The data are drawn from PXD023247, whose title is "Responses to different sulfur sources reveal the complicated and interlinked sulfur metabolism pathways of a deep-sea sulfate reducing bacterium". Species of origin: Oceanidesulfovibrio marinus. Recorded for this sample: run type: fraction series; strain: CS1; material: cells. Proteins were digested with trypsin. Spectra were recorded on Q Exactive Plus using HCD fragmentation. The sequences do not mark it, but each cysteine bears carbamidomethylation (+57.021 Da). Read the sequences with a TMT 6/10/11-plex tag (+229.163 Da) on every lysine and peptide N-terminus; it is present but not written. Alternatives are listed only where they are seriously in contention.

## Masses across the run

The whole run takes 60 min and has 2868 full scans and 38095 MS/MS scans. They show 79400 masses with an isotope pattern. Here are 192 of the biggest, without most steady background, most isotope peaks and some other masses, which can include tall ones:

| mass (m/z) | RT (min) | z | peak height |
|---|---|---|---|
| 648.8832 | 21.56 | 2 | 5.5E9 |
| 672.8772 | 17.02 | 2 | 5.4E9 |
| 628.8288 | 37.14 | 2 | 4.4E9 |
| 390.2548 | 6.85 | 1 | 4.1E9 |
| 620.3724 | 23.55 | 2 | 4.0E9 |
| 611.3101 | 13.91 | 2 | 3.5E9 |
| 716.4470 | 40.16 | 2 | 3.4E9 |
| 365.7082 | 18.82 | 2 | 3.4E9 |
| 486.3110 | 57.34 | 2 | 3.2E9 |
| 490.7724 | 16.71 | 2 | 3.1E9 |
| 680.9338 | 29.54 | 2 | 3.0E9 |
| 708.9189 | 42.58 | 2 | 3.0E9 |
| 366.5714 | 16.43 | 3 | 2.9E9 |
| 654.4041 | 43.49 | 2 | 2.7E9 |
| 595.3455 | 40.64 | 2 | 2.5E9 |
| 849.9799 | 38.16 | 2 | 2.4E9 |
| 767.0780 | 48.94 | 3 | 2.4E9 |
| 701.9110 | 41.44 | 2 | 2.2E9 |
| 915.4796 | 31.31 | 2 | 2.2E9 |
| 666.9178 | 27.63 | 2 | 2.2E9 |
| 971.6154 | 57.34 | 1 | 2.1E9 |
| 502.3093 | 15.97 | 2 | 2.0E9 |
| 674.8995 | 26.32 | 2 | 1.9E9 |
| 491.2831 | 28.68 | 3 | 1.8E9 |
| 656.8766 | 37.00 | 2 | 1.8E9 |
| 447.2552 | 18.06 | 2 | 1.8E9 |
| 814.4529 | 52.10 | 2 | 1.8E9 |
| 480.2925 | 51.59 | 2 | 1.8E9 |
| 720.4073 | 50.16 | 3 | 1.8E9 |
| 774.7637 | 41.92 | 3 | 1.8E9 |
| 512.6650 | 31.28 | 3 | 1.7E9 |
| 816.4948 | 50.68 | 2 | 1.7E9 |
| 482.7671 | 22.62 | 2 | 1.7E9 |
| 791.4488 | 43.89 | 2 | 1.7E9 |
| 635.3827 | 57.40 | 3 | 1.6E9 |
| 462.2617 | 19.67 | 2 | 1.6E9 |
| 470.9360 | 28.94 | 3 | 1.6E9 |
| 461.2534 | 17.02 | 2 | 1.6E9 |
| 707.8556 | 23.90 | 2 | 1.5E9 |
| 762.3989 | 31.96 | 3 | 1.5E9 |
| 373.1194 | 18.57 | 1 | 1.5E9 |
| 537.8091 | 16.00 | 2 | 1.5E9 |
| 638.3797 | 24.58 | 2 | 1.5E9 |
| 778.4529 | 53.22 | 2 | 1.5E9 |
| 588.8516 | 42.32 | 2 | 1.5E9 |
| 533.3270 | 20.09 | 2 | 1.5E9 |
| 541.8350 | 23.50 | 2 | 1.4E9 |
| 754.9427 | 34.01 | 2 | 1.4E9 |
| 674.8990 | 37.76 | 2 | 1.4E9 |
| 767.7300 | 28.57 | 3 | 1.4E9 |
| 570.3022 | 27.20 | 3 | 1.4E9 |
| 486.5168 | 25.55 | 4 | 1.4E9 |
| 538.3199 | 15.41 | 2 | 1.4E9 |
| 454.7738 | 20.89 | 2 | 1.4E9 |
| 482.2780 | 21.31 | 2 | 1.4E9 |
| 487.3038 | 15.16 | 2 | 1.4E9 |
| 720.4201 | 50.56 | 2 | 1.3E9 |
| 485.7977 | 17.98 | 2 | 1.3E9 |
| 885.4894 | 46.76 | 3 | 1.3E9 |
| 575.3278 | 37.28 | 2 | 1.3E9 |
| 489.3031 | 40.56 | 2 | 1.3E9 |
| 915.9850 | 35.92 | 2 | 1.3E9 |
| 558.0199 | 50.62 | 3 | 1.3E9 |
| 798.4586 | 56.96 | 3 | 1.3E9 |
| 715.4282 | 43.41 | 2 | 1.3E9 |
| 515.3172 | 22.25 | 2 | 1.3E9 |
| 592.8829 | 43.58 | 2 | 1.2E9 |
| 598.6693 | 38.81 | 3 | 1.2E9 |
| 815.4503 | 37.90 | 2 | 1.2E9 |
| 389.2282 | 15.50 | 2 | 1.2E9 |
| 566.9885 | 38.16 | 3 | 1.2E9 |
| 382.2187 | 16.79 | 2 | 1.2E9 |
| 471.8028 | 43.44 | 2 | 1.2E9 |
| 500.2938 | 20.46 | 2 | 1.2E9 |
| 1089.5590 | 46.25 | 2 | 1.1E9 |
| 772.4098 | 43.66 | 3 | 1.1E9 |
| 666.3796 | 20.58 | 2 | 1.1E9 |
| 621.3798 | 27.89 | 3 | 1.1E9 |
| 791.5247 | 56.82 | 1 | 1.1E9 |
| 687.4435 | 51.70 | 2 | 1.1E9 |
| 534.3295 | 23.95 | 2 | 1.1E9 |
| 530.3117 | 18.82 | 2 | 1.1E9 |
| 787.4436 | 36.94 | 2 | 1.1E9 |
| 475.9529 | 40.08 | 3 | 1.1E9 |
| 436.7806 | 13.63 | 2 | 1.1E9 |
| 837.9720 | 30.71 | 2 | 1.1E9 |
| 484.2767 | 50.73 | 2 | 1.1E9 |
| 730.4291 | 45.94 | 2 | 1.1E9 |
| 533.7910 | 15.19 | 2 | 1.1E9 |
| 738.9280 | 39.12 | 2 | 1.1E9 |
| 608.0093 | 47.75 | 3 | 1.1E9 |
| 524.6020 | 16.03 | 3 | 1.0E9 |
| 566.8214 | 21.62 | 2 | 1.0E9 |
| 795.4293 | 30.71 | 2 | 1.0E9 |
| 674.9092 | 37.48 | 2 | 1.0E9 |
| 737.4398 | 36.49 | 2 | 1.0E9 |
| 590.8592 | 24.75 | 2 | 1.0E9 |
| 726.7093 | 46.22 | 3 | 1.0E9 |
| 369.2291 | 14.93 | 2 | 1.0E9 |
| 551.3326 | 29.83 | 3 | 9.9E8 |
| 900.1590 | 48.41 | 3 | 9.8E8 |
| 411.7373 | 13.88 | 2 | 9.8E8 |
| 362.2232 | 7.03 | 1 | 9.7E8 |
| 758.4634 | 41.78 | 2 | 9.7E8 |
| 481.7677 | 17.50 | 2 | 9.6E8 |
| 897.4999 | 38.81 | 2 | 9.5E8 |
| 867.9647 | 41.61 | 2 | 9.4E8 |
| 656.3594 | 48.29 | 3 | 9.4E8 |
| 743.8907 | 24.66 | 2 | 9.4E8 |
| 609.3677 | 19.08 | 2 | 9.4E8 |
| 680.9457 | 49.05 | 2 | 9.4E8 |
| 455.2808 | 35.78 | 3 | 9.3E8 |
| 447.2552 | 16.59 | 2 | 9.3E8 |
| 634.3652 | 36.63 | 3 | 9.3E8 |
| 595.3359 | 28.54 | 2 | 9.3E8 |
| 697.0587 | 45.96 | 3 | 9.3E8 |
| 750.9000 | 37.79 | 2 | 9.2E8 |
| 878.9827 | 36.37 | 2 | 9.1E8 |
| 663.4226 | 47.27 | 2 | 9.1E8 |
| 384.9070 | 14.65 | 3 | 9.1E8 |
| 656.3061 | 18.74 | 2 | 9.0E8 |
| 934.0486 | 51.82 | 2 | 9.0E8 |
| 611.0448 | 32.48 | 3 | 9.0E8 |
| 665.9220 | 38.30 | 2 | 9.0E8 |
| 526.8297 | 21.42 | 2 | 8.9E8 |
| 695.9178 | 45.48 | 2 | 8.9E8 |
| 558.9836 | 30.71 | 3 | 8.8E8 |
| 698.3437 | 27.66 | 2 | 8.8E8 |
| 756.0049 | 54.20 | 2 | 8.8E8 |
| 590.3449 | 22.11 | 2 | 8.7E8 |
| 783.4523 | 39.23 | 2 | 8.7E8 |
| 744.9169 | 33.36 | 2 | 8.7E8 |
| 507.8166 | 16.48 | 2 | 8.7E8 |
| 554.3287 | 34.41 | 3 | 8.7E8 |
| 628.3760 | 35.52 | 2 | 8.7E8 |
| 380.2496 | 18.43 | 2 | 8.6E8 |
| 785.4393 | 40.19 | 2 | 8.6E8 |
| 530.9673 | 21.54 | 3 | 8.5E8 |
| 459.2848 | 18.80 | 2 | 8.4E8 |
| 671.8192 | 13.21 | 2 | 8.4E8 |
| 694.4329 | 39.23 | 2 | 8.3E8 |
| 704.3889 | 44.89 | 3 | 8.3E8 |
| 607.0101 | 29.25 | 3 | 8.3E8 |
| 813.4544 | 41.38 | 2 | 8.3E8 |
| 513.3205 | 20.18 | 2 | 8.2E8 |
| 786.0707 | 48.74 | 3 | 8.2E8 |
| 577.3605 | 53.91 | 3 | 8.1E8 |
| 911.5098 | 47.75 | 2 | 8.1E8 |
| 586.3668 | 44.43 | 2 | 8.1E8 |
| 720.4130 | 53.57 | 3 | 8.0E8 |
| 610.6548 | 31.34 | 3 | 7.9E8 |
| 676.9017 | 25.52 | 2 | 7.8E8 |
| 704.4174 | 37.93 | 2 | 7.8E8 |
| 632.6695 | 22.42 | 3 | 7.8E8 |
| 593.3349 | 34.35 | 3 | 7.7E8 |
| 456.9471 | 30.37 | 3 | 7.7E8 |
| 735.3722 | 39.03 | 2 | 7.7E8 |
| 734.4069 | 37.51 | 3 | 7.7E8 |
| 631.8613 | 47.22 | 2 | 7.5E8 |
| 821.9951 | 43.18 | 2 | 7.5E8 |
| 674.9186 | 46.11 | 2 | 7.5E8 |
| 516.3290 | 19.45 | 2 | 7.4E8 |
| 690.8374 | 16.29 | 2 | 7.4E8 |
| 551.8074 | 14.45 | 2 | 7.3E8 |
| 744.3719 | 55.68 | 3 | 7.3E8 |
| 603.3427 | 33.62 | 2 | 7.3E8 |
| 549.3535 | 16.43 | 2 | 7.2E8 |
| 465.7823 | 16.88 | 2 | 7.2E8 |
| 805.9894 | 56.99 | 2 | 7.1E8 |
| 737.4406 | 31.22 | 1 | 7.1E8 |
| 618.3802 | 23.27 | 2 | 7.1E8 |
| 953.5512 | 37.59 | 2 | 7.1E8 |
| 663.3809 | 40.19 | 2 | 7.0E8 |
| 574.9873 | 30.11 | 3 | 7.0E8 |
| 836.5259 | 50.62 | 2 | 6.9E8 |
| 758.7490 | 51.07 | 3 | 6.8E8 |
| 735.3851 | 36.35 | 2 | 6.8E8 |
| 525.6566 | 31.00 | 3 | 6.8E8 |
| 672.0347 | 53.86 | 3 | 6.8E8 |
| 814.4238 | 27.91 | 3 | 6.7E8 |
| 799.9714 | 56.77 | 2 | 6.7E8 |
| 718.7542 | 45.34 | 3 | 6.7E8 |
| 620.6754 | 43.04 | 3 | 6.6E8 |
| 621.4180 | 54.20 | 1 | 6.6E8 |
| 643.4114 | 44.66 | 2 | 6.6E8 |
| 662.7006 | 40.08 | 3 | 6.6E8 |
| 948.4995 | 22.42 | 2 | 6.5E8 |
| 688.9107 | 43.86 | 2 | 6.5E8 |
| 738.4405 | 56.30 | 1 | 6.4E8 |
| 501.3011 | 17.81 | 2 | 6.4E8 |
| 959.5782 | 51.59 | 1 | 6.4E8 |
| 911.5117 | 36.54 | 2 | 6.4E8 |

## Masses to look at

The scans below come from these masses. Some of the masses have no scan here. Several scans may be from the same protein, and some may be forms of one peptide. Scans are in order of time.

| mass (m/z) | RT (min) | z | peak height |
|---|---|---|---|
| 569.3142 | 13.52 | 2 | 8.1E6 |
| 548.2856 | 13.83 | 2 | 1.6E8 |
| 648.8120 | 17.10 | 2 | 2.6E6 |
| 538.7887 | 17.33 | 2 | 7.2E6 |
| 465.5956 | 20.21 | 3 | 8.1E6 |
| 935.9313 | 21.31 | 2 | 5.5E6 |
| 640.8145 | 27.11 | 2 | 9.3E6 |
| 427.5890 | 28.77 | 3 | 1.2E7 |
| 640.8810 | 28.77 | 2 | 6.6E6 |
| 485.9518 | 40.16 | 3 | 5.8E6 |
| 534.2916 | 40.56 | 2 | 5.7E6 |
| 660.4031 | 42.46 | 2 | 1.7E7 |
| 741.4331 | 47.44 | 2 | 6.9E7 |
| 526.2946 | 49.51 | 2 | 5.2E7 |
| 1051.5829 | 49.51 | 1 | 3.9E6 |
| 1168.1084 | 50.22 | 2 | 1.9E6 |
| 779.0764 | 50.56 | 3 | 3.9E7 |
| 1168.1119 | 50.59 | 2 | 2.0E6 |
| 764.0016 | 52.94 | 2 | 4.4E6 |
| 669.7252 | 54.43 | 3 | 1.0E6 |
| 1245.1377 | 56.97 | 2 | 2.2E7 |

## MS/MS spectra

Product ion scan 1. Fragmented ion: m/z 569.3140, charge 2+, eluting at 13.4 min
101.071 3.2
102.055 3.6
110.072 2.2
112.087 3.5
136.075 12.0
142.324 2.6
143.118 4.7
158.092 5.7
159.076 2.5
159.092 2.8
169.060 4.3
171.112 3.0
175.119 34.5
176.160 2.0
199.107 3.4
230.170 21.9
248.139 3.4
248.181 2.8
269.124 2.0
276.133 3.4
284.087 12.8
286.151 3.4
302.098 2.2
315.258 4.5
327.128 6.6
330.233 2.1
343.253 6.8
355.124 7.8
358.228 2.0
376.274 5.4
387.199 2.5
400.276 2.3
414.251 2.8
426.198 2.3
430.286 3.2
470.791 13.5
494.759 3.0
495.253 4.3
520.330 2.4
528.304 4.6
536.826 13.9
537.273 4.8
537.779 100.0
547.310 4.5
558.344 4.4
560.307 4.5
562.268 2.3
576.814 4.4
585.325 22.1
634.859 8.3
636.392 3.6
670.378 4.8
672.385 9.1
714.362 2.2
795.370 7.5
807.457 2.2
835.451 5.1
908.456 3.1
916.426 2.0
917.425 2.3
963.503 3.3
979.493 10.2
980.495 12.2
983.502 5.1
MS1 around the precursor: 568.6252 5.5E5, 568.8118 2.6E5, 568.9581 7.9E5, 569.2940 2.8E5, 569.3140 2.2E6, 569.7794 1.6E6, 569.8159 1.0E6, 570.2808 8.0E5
Call: LSQNYQR (99%)
Annotated peaks:
- 101.071: immonium Q
- 112.087: immonium R-NH3
- 136.075: immonium Y
- 158.092: y1-NH3
- 175.119: y1
- 230.170: whole tag
- 286.151: y2-NH3
- 315.258: a1
- 343.253: b1
- 430.286: b2
- 558.344: b3
- 560.307: precursor-H2O^2+
- 562.268: y4-H2O
- 672.385: b4
- 795.370: y6
- 807.457: a5
- 835.451: b5
- 963.503: b6

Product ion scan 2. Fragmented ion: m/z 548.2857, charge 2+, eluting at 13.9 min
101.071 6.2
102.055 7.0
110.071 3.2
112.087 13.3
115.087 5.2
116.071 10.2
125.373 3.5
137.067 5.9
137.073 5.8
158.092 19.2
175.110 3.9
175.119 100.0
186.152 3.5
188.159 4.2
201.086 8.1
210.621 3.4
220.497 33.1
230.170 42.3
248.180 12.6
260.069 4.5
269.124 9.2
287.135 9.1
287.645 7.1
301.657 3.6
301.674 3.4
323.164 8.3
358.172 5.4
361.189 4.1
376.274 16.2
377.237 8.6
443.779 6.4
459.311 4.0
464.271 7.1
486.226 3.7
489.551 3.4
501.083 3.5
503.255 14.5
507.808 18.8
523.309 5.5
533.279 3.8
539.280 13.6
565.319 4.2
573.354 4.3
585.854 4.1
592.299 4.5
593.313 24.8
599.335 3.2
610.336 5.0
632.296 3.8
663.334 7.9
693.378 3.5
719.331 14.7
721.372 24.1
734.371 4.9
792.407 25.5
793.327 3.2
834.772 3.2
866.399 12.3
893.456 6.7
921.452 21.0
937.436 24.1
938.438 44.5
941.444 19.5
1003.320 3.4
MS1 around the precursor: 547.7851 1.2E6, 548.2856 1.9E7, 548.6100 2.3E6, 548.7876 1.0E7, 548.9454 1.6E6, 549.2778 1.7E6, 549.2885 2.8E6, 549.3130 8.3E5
Call: FSEQAER (99%)
Annotated peaks:
- 101.071: immonium Q
- 102.055: immonium E
- 112.087: immonium R-NH3
- 158.092: y1-NH3
- 175.119: y1
- 201.086: internal-AE
- 230.170: whole tag
- 287.135: y2-NH3
- 358.172: y3-NH3
- 377.237: b1
- 464.271: b2
- 486.226: y4-NH3
- 503.255: y4
- 539.280: precursor-H2O^2+
- 565.319: a3
- 593.313: b3
- 632.296: y5
- 693.378: a4
- 719.331: y6
- 721.372: b4
- 792.407: b5
- 893.456: a6
- 921.452: b6

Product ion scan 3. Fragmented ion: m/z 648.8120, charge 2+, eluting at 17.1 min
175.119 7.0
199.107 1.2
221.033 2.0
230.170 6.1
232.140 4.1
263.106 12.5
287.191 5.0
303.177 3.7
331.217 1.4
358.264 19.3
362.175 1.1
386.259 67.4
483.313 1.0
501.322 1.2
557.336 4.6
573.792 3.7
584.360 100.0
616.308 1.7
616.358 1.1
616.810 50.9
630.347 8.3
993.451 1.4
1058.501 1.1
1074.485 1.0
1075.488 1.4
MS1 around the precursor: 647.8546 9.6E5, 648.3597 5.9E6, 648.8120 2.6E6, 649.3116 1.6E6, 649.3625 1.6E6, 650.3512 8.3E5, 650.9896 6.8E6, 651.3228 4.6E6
Call: EM(+15.99)ENLMER (50%); else EMENLM(+15.99)ER (35%)
The doubt is over which residue is modified.
Annotated peaks, assuming the first:
- 175.119: y1
- 230.170: whole tag
- 331.217: a1
- 616.810: precursor-CH4SO^2+
- 993.451: b6
- 1058.501: b7-CH4SO

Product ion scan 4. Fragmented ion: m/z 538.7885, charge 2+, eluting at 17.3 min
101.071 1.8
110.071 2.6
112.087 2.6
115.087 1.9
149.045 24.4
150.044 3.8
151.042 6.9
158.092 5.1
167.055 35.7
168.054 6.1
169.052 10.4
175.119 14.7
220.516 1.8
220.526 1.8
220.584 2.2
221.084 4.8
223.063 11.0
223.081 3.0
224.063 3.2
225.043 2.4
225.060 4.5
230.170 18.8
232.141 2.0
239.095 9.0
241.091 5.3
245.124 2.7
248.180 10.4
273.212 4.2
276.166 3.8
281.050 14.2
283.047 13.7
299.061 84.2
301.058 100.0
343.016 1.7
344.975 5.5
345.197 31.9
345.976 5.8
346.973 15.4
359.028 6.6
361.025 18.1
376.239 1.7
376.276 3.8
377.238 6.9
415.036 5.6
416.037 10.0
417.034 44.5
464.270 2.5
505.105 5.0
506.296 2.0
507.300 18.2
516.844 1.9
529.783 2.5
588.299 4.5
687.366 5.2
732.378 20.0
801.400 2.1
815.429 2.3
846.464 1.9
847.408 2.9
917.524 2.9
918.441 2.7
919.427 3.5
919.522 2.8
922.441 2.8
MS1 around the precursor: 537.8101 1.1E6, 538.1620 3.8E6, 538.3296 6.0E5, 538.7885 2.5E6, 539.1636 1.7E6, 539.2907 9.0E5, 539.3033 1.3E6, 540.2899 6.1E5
Call: N(+0.98)GWVQSR (65%)
Annotated peaks:
- 101.071: immonium Q
- 112.087: immonium R-NH3
- 158.092: y1-NH3
- 175.119: y1
- 230.170: whole tag
- 245.124: y2-NH3
- 345.197: b1
- 529.783: precursor-H2O^2+
- 588.299: b3
- 687.366: b4
- 732.378: y6
- 815.429: b5

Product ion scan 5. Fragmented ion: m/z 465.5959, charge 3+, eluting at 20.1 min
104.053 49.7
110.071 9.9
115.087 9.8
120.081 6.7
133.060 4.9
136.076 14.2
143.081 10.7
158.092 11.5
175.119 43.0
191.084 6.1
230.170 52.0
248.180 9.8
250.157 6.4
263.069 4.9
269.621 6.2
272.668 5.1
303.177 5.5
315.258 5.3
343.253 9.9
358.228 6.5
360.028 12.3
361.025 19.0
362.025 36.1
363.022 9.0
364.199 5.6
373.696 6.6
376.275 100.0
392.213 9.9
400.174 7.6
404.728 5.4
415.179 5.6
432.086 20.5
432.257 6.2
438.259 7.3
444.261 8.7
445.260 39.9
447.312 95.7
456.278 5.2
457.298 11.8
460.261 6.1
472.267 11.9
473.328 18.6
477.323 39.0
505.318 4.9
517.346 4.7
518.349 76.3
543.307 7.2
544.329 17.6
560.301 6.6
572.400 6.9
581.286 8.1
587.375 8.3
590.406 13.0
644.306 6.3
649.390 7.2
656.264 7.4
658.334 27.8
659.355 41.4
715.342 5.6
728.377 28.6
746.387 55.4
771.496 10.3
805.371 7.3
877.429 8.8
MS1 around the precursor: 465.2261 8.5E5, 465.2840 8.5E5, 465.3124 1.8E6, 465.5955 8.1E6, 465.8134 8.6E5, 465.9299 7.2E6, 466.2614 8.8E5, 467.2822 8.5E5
Call: SQVDSMAAK (99%)
Annotated peaks:
- 104.053: immonium M
- 115.087: internal-AA-CO
- 143.081: internal-AA
- 230.170: whole tag
- 376.275: y1
- 445.260: b2
- 447.312: y2
- 518.349: y3
- 544.329: b3
- 649.390: y4
- 659.355: b4
- 728.377: b5-H2O
- 746.387: b5
- 877.429: b6

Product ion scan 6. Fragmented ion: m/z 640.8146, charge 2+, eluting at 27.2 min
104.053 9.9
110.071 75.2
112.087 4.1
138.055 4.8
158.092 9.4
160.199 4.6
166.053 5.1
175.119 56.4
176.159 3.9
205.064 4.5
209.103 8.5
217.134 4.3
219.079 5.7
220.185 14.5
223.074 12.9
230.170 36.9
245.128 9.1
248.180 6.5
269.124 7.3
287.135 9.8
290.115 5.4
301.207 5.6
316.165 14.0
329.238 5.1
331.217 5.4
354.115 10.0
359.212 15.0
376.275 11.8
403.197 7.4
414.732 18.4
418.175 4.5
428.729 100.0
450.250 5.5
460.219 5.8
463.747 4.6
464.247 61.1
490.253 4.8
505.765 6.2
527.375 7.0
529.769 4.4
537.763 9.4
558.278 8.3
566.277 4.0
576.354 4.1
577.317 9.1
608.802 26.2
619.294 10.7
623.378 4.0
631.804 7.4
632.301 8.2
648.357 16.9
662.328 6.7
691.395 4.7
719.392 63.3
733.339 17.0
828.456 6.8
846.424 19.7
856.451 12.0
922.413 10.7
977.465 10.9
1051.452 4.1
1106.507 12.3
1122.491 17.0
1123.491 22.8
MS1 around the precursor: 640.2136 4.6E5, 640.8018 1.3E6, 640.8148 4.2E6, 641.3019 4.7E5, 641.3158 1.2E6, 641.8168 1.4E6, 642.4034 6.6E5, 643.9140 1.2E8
Call: EMENLMER (99%)
Annotated peaks:
- 104.053: immonium M
- 112.087: immonium R-NH3
- 158.092: y1-NH3
- 175.119: y1
- 230.170: whole tag
- 287.135: y2-NH3
- 331.217: a1
- 359.212: b1
- 418.175: y3-NH3
- 490.253: b2
- 619.294: b3
- 631.804: precursor-H2O^2+
- 632.301: precursor-NH3^2+
- 662.328: y5
- 733.339: b4
- 846.424: b5
- 922.413: y7
- 977.465: b6
- 1106.507: b7

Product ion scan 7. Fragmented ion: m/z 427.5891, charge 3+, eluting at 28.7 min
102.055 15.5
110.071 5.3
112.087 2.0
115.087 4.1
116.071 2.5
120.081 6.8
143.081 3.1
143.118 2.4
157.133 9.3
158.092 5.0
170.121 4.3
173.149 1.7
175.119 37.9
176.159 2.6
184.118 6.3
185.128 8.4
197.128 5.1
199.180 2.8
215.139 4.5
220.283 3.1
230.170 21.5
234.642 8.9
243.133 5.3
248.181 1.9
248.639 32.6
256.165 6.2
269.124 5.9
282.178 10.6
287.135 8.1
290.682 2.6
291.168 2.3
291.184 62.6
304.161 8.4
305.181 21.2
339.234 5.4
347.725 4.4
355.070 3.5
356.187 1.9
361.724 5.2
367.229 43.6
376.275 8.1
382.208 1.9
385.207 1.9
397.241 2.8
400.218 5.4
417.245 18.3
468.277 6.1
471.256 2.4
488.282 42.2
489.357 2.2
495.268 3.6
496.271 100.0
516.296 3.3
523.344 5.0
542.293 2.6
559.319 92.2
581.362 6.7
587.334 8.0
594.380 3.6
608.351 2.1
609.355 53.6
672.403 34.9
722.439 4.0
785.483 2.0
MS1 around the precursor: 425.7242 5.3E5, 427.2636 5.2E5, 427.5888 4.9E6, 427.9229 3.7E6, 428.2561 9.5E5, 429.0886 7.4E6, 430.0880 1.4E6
Call: HEIIAALER (99%)
Annotated peaks:
- 102.055: immonium E
- 110.071: immonium H
- 112.087: immonium R-NH3
- 115.087: internal-AA-CO
- 143.081: internal-AA
- 157.133: internal-IA-CO
- 158.092: y1-NH3
- 175.119: y1
- 184.118: b1^2+
- 185.128: internal-IA
- 215.139: internal-EI-CO
- 230.170: whole tag
- 243.133: internal-EI
- 248.639: b2^2+
- 256.165: internal-IAA
- 287.135: y2-NH3
- 304.161: y2
- 305.181: b3^2+
- 339.234: a1
- 361.724: b4^2+
- 367.229: b1
- 385.207: internal-AALE
- 397.241: b5^2+
- 400.218: y3-NH3
- 417.245: y3
- 468.277: a2
- 471.256: y4-NH3
- 488.282: y4
- 496.271: b2
- 542.293: y5-NH3
- 559.319: y5
- 581.362: a3
- 609.355: b3
- 672.403: y6
- 722.439: b4
- 785.483: y7

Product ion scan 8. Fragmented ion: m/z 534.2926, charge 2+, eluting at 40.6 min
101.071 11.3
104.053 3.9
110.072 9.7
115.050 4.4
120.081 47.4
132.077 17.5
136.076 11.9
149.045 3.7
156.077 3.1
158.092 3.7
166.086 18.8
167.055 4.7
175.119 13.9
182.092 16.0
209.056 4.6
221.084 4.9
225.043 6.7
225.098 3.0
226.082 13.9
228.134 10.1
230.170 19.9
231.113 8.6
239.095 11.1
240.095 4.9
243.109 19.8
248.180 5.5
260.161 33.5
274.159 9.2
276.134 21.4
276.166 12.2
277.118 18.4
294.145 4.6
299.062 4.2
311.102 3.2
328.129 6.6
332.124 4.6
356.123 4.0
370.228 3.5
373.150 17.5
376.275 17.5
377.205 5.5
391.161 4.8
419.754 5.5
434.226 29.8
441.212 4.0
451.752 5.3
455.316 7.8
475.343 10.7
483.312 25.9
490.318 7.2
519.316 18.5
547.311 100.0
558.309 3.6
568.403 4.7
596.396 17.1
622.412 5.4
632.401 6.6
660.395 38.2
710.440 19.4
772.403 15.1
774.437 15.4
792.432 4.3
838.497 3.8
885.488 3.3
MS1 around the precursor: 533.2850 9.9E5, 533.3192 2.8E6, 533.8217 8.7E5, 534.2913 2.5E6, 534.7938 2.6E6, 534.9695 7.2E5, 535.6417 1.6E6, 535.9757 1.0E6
Call: M(+15.99)GLINQF (99%)
Annotated peaks:
- 101.071: immonium Q
- 104.053: immonium M
- 120.081: immonium F
- 166.086: y1
- 230.170: whole tag
- 276.134: y2-H2O
- 277.118: y2-NH3
- 294.145: y2
- 370.228: b2-CH4SO
- 377.205: b1
- 391.161: y3-NH3
- 434.226: b2
- 483.312: b3-CH4SO
- 519.316: a3
- 547.311: b3
- 596.396: b4-CH4SO
- 632.401: a4
- 660.395: b4
- 710.440: b5-CH4SO
- 774.437: b5
- 838.497: b6-CH4SO

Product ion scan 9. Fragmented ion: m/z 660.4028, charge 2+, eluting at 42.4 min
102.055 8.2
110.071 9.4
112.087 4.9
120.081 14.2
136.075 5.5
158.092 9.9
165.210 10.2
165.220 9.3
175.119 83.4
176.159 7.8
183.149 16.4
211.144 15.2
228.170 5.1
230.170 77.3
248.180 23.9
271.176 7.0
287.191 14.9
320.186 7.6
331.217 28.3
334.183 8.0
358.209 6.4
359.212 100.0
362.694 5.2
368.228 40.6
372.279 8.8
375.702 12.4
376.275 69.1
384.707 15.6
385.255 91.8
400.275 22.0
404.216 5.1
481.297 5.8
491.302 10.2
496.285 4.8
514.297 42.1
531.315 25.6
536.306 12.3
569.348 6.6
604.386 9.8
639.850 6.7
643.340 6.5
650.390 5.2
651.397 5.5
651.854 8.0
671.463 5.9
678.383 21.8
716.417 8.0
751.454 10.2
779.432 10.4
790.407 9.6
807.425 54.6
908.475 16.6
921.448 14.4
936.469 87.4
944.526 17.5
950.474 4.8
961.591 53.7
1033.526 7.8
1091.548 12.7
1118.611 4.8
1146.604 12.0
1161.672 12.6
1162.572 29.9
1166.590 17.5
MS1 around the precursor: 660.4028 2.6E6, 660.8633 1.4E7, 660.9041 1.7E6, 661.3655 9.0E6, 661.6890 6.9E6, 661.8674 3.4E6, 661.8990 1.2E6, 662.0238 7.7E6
Call: EPLFLDK (99%)
Annotated peaks:
- 102.055: immonium E
- 120.081: immonium F
- 230.170: whole tag
- 331.217: a1
- 358.209: internal-PLF
- 359.212: b1
- 376.275: y1
- 481.297: y6^2+
- 491.302: y2
- 569.348: b3
- 604.386: y3
- 651.397: precursor-H2O^2+
- 716.417: b4
- 751.454: y4
- 944.526: b6
- 961.591: y6

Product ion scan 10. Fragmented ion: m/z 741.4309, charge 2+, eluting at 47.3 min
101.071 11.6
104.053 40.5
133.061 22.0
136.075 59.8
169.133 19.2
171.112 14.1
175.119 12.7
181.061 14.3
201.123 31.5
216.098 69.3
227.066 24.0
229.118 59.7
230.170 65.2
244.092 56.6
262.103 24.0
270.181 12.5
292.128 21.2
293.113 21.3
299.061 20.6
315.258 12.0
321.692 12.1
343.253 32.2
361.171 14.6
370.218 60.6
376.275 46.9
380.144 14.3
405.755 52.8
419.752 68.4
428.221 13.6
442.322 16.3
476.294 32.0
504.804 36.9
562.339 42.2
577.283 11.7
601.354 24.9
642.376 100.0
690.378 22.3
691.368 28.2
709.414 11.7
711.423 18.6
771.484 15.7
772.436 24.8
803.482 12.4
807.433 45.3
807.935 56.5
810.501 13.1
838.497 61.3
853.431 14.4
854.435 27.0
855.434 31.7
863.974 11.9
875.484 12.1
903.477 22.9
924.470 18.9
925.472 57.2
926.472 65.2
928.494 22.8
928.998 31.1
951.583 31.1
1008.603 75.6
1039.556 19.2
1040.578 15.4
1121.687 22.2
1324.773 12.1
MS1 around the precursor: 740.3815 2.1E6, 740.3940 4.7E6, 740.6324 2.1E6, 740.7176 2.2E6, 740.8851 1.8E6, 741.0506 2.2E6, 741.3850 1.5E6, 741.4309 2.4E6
Call: QLGNPVIGIVEN (98%)
Annotated peaks:
- 101.071: immonium Q
- 133.061: y1
- 230.170: whole tag
- 244.092: y2-H2O
- 262.103: y2
- 270.181: internal-VIG
- 361.171: y3
- 642.376: b4
- 810.501: a6
- 838.497: b6
- 951.583: b7
- 1008.603: b8
- 1121.687: b9

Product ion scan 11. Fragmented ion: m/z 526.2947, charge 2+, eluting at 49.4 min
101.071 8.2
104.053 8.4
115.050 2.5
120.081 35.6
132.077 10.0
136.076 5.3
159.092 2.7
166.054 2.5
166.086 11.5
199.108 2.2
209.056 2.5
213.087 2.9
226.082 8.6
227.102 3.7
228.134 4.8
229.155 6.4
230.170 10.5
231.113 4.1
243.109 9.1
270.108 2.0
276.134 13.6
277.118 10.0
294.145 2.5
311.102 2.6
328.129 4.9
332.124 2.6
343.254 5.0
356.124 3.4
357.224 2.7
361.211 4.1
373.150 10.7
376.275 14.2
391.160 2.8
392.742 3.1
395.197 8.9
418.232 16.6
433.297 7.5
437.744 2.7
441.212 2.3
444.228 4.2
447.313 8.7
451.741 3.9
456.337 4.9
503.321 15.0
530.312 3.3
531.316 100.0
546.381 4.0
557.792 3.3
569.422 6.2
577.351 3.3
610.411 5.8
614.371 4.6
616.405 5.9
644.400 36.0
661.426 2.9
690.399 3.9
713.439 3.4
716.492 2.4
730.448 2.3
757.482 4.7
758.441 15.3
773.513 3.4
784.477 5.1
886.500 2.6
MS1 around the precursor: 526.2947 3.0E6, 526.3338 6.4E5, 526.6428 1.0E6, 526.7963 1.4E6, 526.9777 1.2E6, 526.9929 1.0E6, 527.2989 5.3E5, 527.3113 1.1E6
Compared with scan 8, the neutral mass is about 16.00 Da lighter. The peaks in common include scan 8's y1 and y2. Moved by the same mass: scan 8's b1 to 361.211, b2 to 418.232, b3 to 531.316, b4 to 644.400, b5 to 758.441.
Call: MGLINQF (98%)
Annotated peaks:
- 101.071: immonium Q
- 104.053: immonium M
- 120.081: immonium F
- 166.086: y1
- 228.134: internal-IN
- 230.170: whole tag
- 243.109: internal-NQ
- 276.134: y2-H2O
- 277.118: y2-NH3
- 294.145: y2
- 361.211: b1
- 391.160: y3-NH3
- 418.232: b2
- 503.321: a3
- 531.316: b3
- 616.405: a4
- 644.400: b4
- 730.448: a5
- 758.441: b5
- 886.500: b6

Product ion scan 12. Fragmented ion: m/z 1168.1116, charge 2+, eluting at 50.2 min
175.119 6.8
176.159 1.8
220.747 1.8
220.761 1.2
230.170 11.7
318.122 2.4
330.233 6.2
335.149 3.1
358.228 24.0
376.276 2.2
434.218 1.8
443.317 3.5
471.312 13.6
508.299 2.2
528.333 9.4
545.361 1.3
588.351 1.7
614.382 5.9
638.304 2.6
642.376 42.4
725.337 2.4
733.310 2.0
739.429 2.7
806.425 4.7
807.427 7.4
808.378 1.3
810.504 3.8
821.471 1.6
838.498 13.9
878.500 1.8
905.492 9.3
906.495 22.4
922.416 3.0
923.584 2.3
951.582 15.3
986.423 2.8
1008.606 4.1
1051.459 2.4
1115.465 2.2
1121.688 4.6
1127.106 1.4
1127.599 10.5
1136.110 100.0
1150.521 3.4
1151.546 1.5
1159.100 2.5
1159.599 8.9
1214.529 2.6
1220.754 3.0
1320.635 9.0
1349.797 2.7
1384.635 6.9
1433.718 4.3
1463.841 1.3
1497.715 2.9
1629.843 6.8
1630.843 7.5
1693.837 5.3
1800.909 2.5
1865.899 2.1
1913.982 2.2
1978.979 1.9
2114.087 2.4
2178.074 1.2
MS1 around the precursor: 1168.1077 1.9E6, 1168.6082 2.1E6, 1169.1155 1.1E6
Relative to scan 10, this peptide measures about 853.36 Da heavier. The peaks in common include that scan's b4, b6, b7, b8 and b9. Shifted by that mass: scan 10's y1 to 986.423 (y8 here), y2 to 1115.465 (y9 here), y3 to 1214.529 (y10 here).
Call: QLGNPVIGIVENM(+15.99)SGFVCR (99%)
Annotated peaks:
- 175.119: y1
- 230.170: whole tag
- 318.122: y2-NH3
- 330.233: a1
- 335.149: y2
- 358.228: b1
- 434.218: y3
- 443.317: a2
- 471.312: b2
- 528.333: b3
- 614.382: a4
- 638.304: y5
- 642.376: b4
- 725.337: y6
- 739.429: b5
- 808.378: y7-CH4SO
- 810.504: a6
- 821.471: b6-NH3
- 838.498: b6
- 922.416: y8-CH4SO
- 923.584: a7
- 951.582: b7
- 986.423: y8
- 1008.606: b8
- 1051.459: y9-CH4SO
- 1115.465: y9
- 1121.688: b9
- 1136.110: precursor-CH4SO^2+
- 1159.100: precursor-H2O^2+
- 1159.599: precursor-NH3^2+
- 1214.529: y10
- 1220.754: b10
- 1320.635: y12-CH4SO
- 1349.797: b11
- 1384.635: y12
- 1433.718: y13-CH4SO
- 1463.841: b12
- 1497.715: y13
- 1629.843: y15-CH4SO
- 1630.843: y15-CH4SO isotope
- 1693.837: y15
- 1800.909: y17-CH4SO
- 1913.982: y18-CH4SO

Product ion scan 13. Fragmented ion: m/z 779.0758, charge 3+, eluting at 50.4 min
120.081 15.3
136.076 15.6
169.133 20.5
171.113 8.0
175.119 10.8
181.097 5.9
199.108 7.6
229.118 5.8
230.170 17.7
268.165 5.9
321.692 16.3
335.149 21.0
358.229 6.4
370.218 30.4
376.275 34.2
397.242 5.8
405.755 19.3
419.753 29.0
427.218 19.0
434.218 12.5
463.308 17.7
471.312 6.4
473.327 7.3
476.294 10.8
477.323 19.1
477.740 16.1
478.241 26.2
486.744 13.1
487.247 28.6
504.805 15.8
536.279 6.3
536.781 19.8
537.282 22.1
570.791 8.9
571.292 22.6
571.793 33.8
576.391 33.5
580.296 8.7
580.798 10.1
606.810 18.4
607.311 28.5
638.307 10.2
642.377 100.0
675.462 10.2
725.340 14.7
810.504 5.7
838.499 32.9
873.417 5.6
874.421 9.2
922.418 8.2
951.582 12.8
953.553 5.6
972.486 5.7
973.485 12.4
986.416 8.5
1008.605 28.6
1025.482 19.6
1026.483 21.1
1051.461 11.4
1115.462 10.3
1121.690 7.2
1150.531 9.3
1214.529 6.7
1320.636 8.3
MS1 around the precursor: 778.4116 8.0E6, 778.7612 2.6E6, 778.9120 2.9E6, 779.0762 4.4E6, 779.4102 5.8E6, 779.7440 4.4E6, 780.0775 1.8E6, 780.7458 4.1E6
Same neutral mass as scan 12, at another charge and at about the same time. Shared peaks include scan 12's y1, y2, y3, y5, y6, y8, y9 and y10.
Call: QLGNPVIGIVENM(+15.99)SGFVCR (99%)
Annotated peaks:
- 120.081: immonium F
- 175.119: y1
- 230.170: whole tag
- 335.149: y2
- 358.229: b1
- 434.218: y3
- 471.312: b2
- 638.307: y5
- 642.377: b4
- 725.340: y6
- 810.504: a6
- 838.499: b6
- 922.418: y8-CH4SO
- 951.582: b7
- 986.416: y8
- 1008.605: b8
- 1051.461: y9-CH4SO
- 1115.462: y9
- 1121.690: b9
- 1150.531: y10-CH4SO
- 1214.529: y10
- 1320.636: y12-CH4SO

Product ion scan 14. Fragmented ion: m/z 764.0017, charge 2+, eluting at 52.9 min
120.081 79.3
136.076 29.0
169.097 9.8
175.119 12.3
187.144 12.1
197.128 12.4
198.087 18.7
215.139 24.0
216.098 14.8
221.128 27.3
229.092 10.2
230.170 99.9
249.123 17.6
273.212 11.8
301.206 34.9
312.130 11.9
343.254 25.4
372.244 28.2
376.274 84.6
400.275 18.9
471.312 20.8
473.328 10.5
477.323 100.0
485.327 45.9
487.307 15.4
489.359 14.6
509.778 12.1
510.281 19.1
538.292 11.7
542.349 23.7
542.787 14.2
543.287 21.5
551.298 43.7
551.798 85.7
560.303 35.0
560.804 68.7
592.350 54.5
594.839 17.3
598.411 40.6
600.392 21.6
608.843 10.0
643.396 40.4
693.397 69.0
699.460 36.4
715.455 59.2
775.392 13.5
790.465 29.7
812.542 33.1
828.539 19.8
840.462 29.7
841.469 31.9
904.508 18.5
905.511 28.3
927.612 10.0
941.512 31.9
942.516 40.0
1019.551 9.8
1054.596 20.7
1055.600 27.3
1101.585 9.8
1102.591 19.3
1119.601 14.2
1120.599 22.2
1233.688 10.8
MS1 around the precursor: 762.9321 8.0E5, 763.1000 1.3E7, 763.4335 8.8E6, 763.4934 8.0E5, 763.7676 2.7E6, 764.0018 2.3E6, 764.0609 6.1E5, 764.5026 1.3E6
Call: no confident match

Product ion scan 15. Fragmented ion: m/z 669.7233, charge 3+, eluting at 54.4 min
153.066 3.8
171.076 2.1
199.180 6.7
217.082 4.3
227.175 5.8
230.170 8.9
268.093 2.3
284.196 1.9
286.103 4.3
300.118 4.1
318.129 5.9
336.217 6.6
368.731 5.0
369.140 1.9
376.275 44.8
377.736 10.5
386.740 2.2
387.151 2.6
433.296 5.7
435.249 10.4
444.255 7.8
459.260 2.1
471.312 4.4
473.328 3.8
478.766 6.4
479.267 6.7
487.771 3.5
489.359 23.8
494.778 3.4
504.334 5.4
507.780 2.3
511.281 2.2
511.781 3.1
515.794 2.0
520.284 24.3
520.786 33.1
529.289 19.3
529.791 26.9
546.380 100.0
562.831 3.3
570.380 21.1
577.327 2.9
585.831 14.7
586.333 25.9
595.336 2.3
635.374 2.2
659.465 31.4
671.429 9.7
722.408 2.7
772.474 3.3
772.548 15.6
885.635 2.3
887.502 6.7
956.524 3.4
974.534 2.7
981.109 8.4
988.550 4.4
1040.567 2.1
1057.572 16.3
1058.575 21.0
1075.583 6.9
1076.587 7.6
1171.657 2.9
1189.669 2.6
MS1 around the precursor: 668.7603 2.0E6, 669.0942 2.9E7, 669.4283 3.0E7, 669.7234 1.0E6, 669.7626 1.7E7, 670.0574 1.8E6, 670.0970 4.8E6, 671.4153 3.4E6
Call: STVATN(+0.98)IAIALSMAGK (65%)
Annotated peaks:
- 230.170: whole tag
- 376.275: y1
- 433.296: y2
- 504.334: y3
- 635.374: y4
- 722.408: y5
- 988.550: b8

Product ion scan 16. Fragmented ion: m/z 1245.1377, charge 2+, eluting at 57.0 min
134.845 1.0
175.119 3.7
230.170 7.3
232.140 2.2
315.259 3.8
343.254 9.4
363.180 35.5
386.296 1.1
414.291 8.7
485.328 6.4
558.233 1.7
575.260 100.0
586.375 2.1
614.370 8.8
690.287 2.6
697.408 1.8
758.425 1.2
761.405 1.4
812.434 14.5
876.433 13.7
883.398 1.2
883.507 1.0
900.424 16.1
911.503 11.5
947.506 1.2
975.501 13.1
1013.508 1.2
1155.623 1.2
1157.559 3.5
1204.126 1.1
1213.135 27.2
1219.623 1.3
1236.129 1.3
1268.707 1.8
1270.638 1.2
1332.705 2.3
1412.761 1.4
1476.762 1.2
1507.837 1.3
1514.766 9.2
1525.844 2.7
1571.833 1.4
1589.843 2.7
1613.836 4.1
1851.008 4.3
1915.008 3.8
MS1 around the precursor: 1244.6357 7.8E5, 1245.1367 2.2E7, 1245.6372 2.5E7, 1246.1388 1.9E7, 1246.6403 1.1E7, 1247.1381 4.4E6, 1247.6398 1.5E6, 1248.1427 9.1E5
Call: LAAEM(+15.99)DVPFLGSIPIDPDMGR (99%)
Annotated peaks:
- 175.119: y1
- 230.170: whole tag
- 232.140: y2
- 315.259: a1
- 343.254: b1
- 363.180: y3
- 386.296: a2
- 414.291: b2
- 485.328: b3
- 558.233: y5-NH3
- 575.260: y5
- 586.375: a4
- 614.370: b4
- 690.287: y6
- 697.408: b5-CH4SO
- 761.405: b5
- 812.434: b6-CH4SO
- 876.433: b6
- 883.398: y8-NH3
- 900.424: y8
- 911.503: b7-CH4SO
- 947.506: a7
- 975.501: b7
- 1013.508: y9
- 1155.623: b9-CH4SO
- 1157.559: y11
- 1213.135: precursor-CH4SO^2+
- 1219.623: b9
- 1236.129: precursor-H2O^2+
- 1268.707: b10-CH4SO
- 1270.638: y12
- 1332.705: b10
- 1412.761: b12-CH4SO
- 1476.762: b12
- 1514.766: y14
- 1525.844: b13-CH4SO
- 1571.833: b13-H2O
- 1589.843: b13
- 1613.836: y15
- 1851.008: b16-CH4SO
- 1915.008: b16

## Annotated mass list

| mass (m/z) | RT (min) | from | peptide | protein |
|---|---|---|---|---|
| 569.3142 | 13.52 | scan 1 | LSQNYQR | GAF domain-containing protein (A0A6P1ZNC3) |
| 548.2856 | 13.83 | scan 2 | FSEQAER | atpF |
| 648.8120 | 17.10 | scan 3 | EM(+15.99)ENLMER (site uncertain) | GAF domain-containing protein (A0A6P1ZNC3) |
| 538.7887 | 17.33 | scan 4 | N(+0.98)GWVQSR (uncertain) | GAF domain-containing protein (A0A6P1ZNC3), if the peptide is right |
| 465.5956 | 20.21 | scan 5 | SQVDSMAAK | atpF |
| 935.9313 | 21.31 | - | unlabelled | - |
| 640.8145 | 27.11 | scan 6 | EMENLMER | GAF domain-containing protein (A0A6P1ZNC3) |
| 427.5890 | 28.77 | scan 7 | HEIIAALER | GAF domain-containing protein (A0A6P1ZNC3) |
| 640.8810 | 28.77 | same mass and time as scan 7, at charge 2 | HEIIAALER | GAF domain-containing protein (A0A6P1ZNC3) |
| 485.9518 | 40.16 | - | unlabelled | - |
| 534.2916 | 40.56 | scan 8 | M(+15.99)GLINQF | Iron-sulfur cluster carrier protein (A0A6P1ZEL3) |
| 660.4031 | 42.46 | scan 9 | EPLFLDK | GAF domain-containing protein (A0A6P1ZNC3) |
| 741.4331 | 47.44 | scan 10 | QLGNPVIGIVEN | Iron-sulfur cluster carrier protein (A0A6P1ZEL3) |
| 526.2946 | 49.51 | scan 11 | MGLINQF | Iron-sulfur cluster carrier protein (A0A6P1ZEL3) |
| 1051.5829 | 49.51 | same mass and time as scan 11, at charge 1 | MGLINQF | Iron-sulfur cluster carrier protein (A0A6P1ZEL3) |
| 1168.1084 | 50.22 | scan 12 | QLGNPVIGIVENM(+15.99)SGFVCR | Iron-sulfur cluster carrier protein (A0A6P1ZEL3) |
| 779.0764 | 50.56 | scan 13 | QLGNPVIGIVENM(+15.99)SGFVCR | Iron-sulfur cluster carrier protein (A0A6P1ZEL3) |
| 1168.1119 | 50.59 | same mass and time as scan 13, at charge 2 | QLGNPVIGIVENM(+15.99)SGFVCR | Iron-sulfur cluster carrier protein (A0A6P1ZEL3) |
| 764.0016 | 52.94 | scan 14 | unlabelled | - |
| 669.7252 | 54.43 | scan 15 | STVATN(+0.98)IAIALSMAGK (uncertain) | Iron-sulfur cluster carrier protein (A0A6P1ZEL3), if the peptide is right |
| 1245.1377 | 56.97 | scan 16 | LAAEM(+15.99)DVPFLGSIPIDPDMGR | Iron-sulfur cluster carrier protein (A0A6P1ZEL3) |

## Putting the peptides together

- Scans 1, 3, 6, 7 and 9: 4 peptides of GAF domain-containing protein (DQK91_03645, A0A6P1ZNC3). These scans cover residues 101-107, 189-195, 416-423 and 465-473 of its 511 residues. Scan 4 may belong here too.
- Scans 2 and 5: 2 peptides of ATP synthase subunit b (atpF, A0A6P1ZK33). These scans cover residues 51-57 and 123-131 of its 138 residues.
- Scans 8, 10, 11, 12, 13 and 16: 4 peptides of Iron-sulfur cluster carrier protein (DQK91_17290, A0A6P1ZEL3). These scans cover residues 132-138, 198-216 and 233-253 of its 412 residues. Scan 15 may belong here too.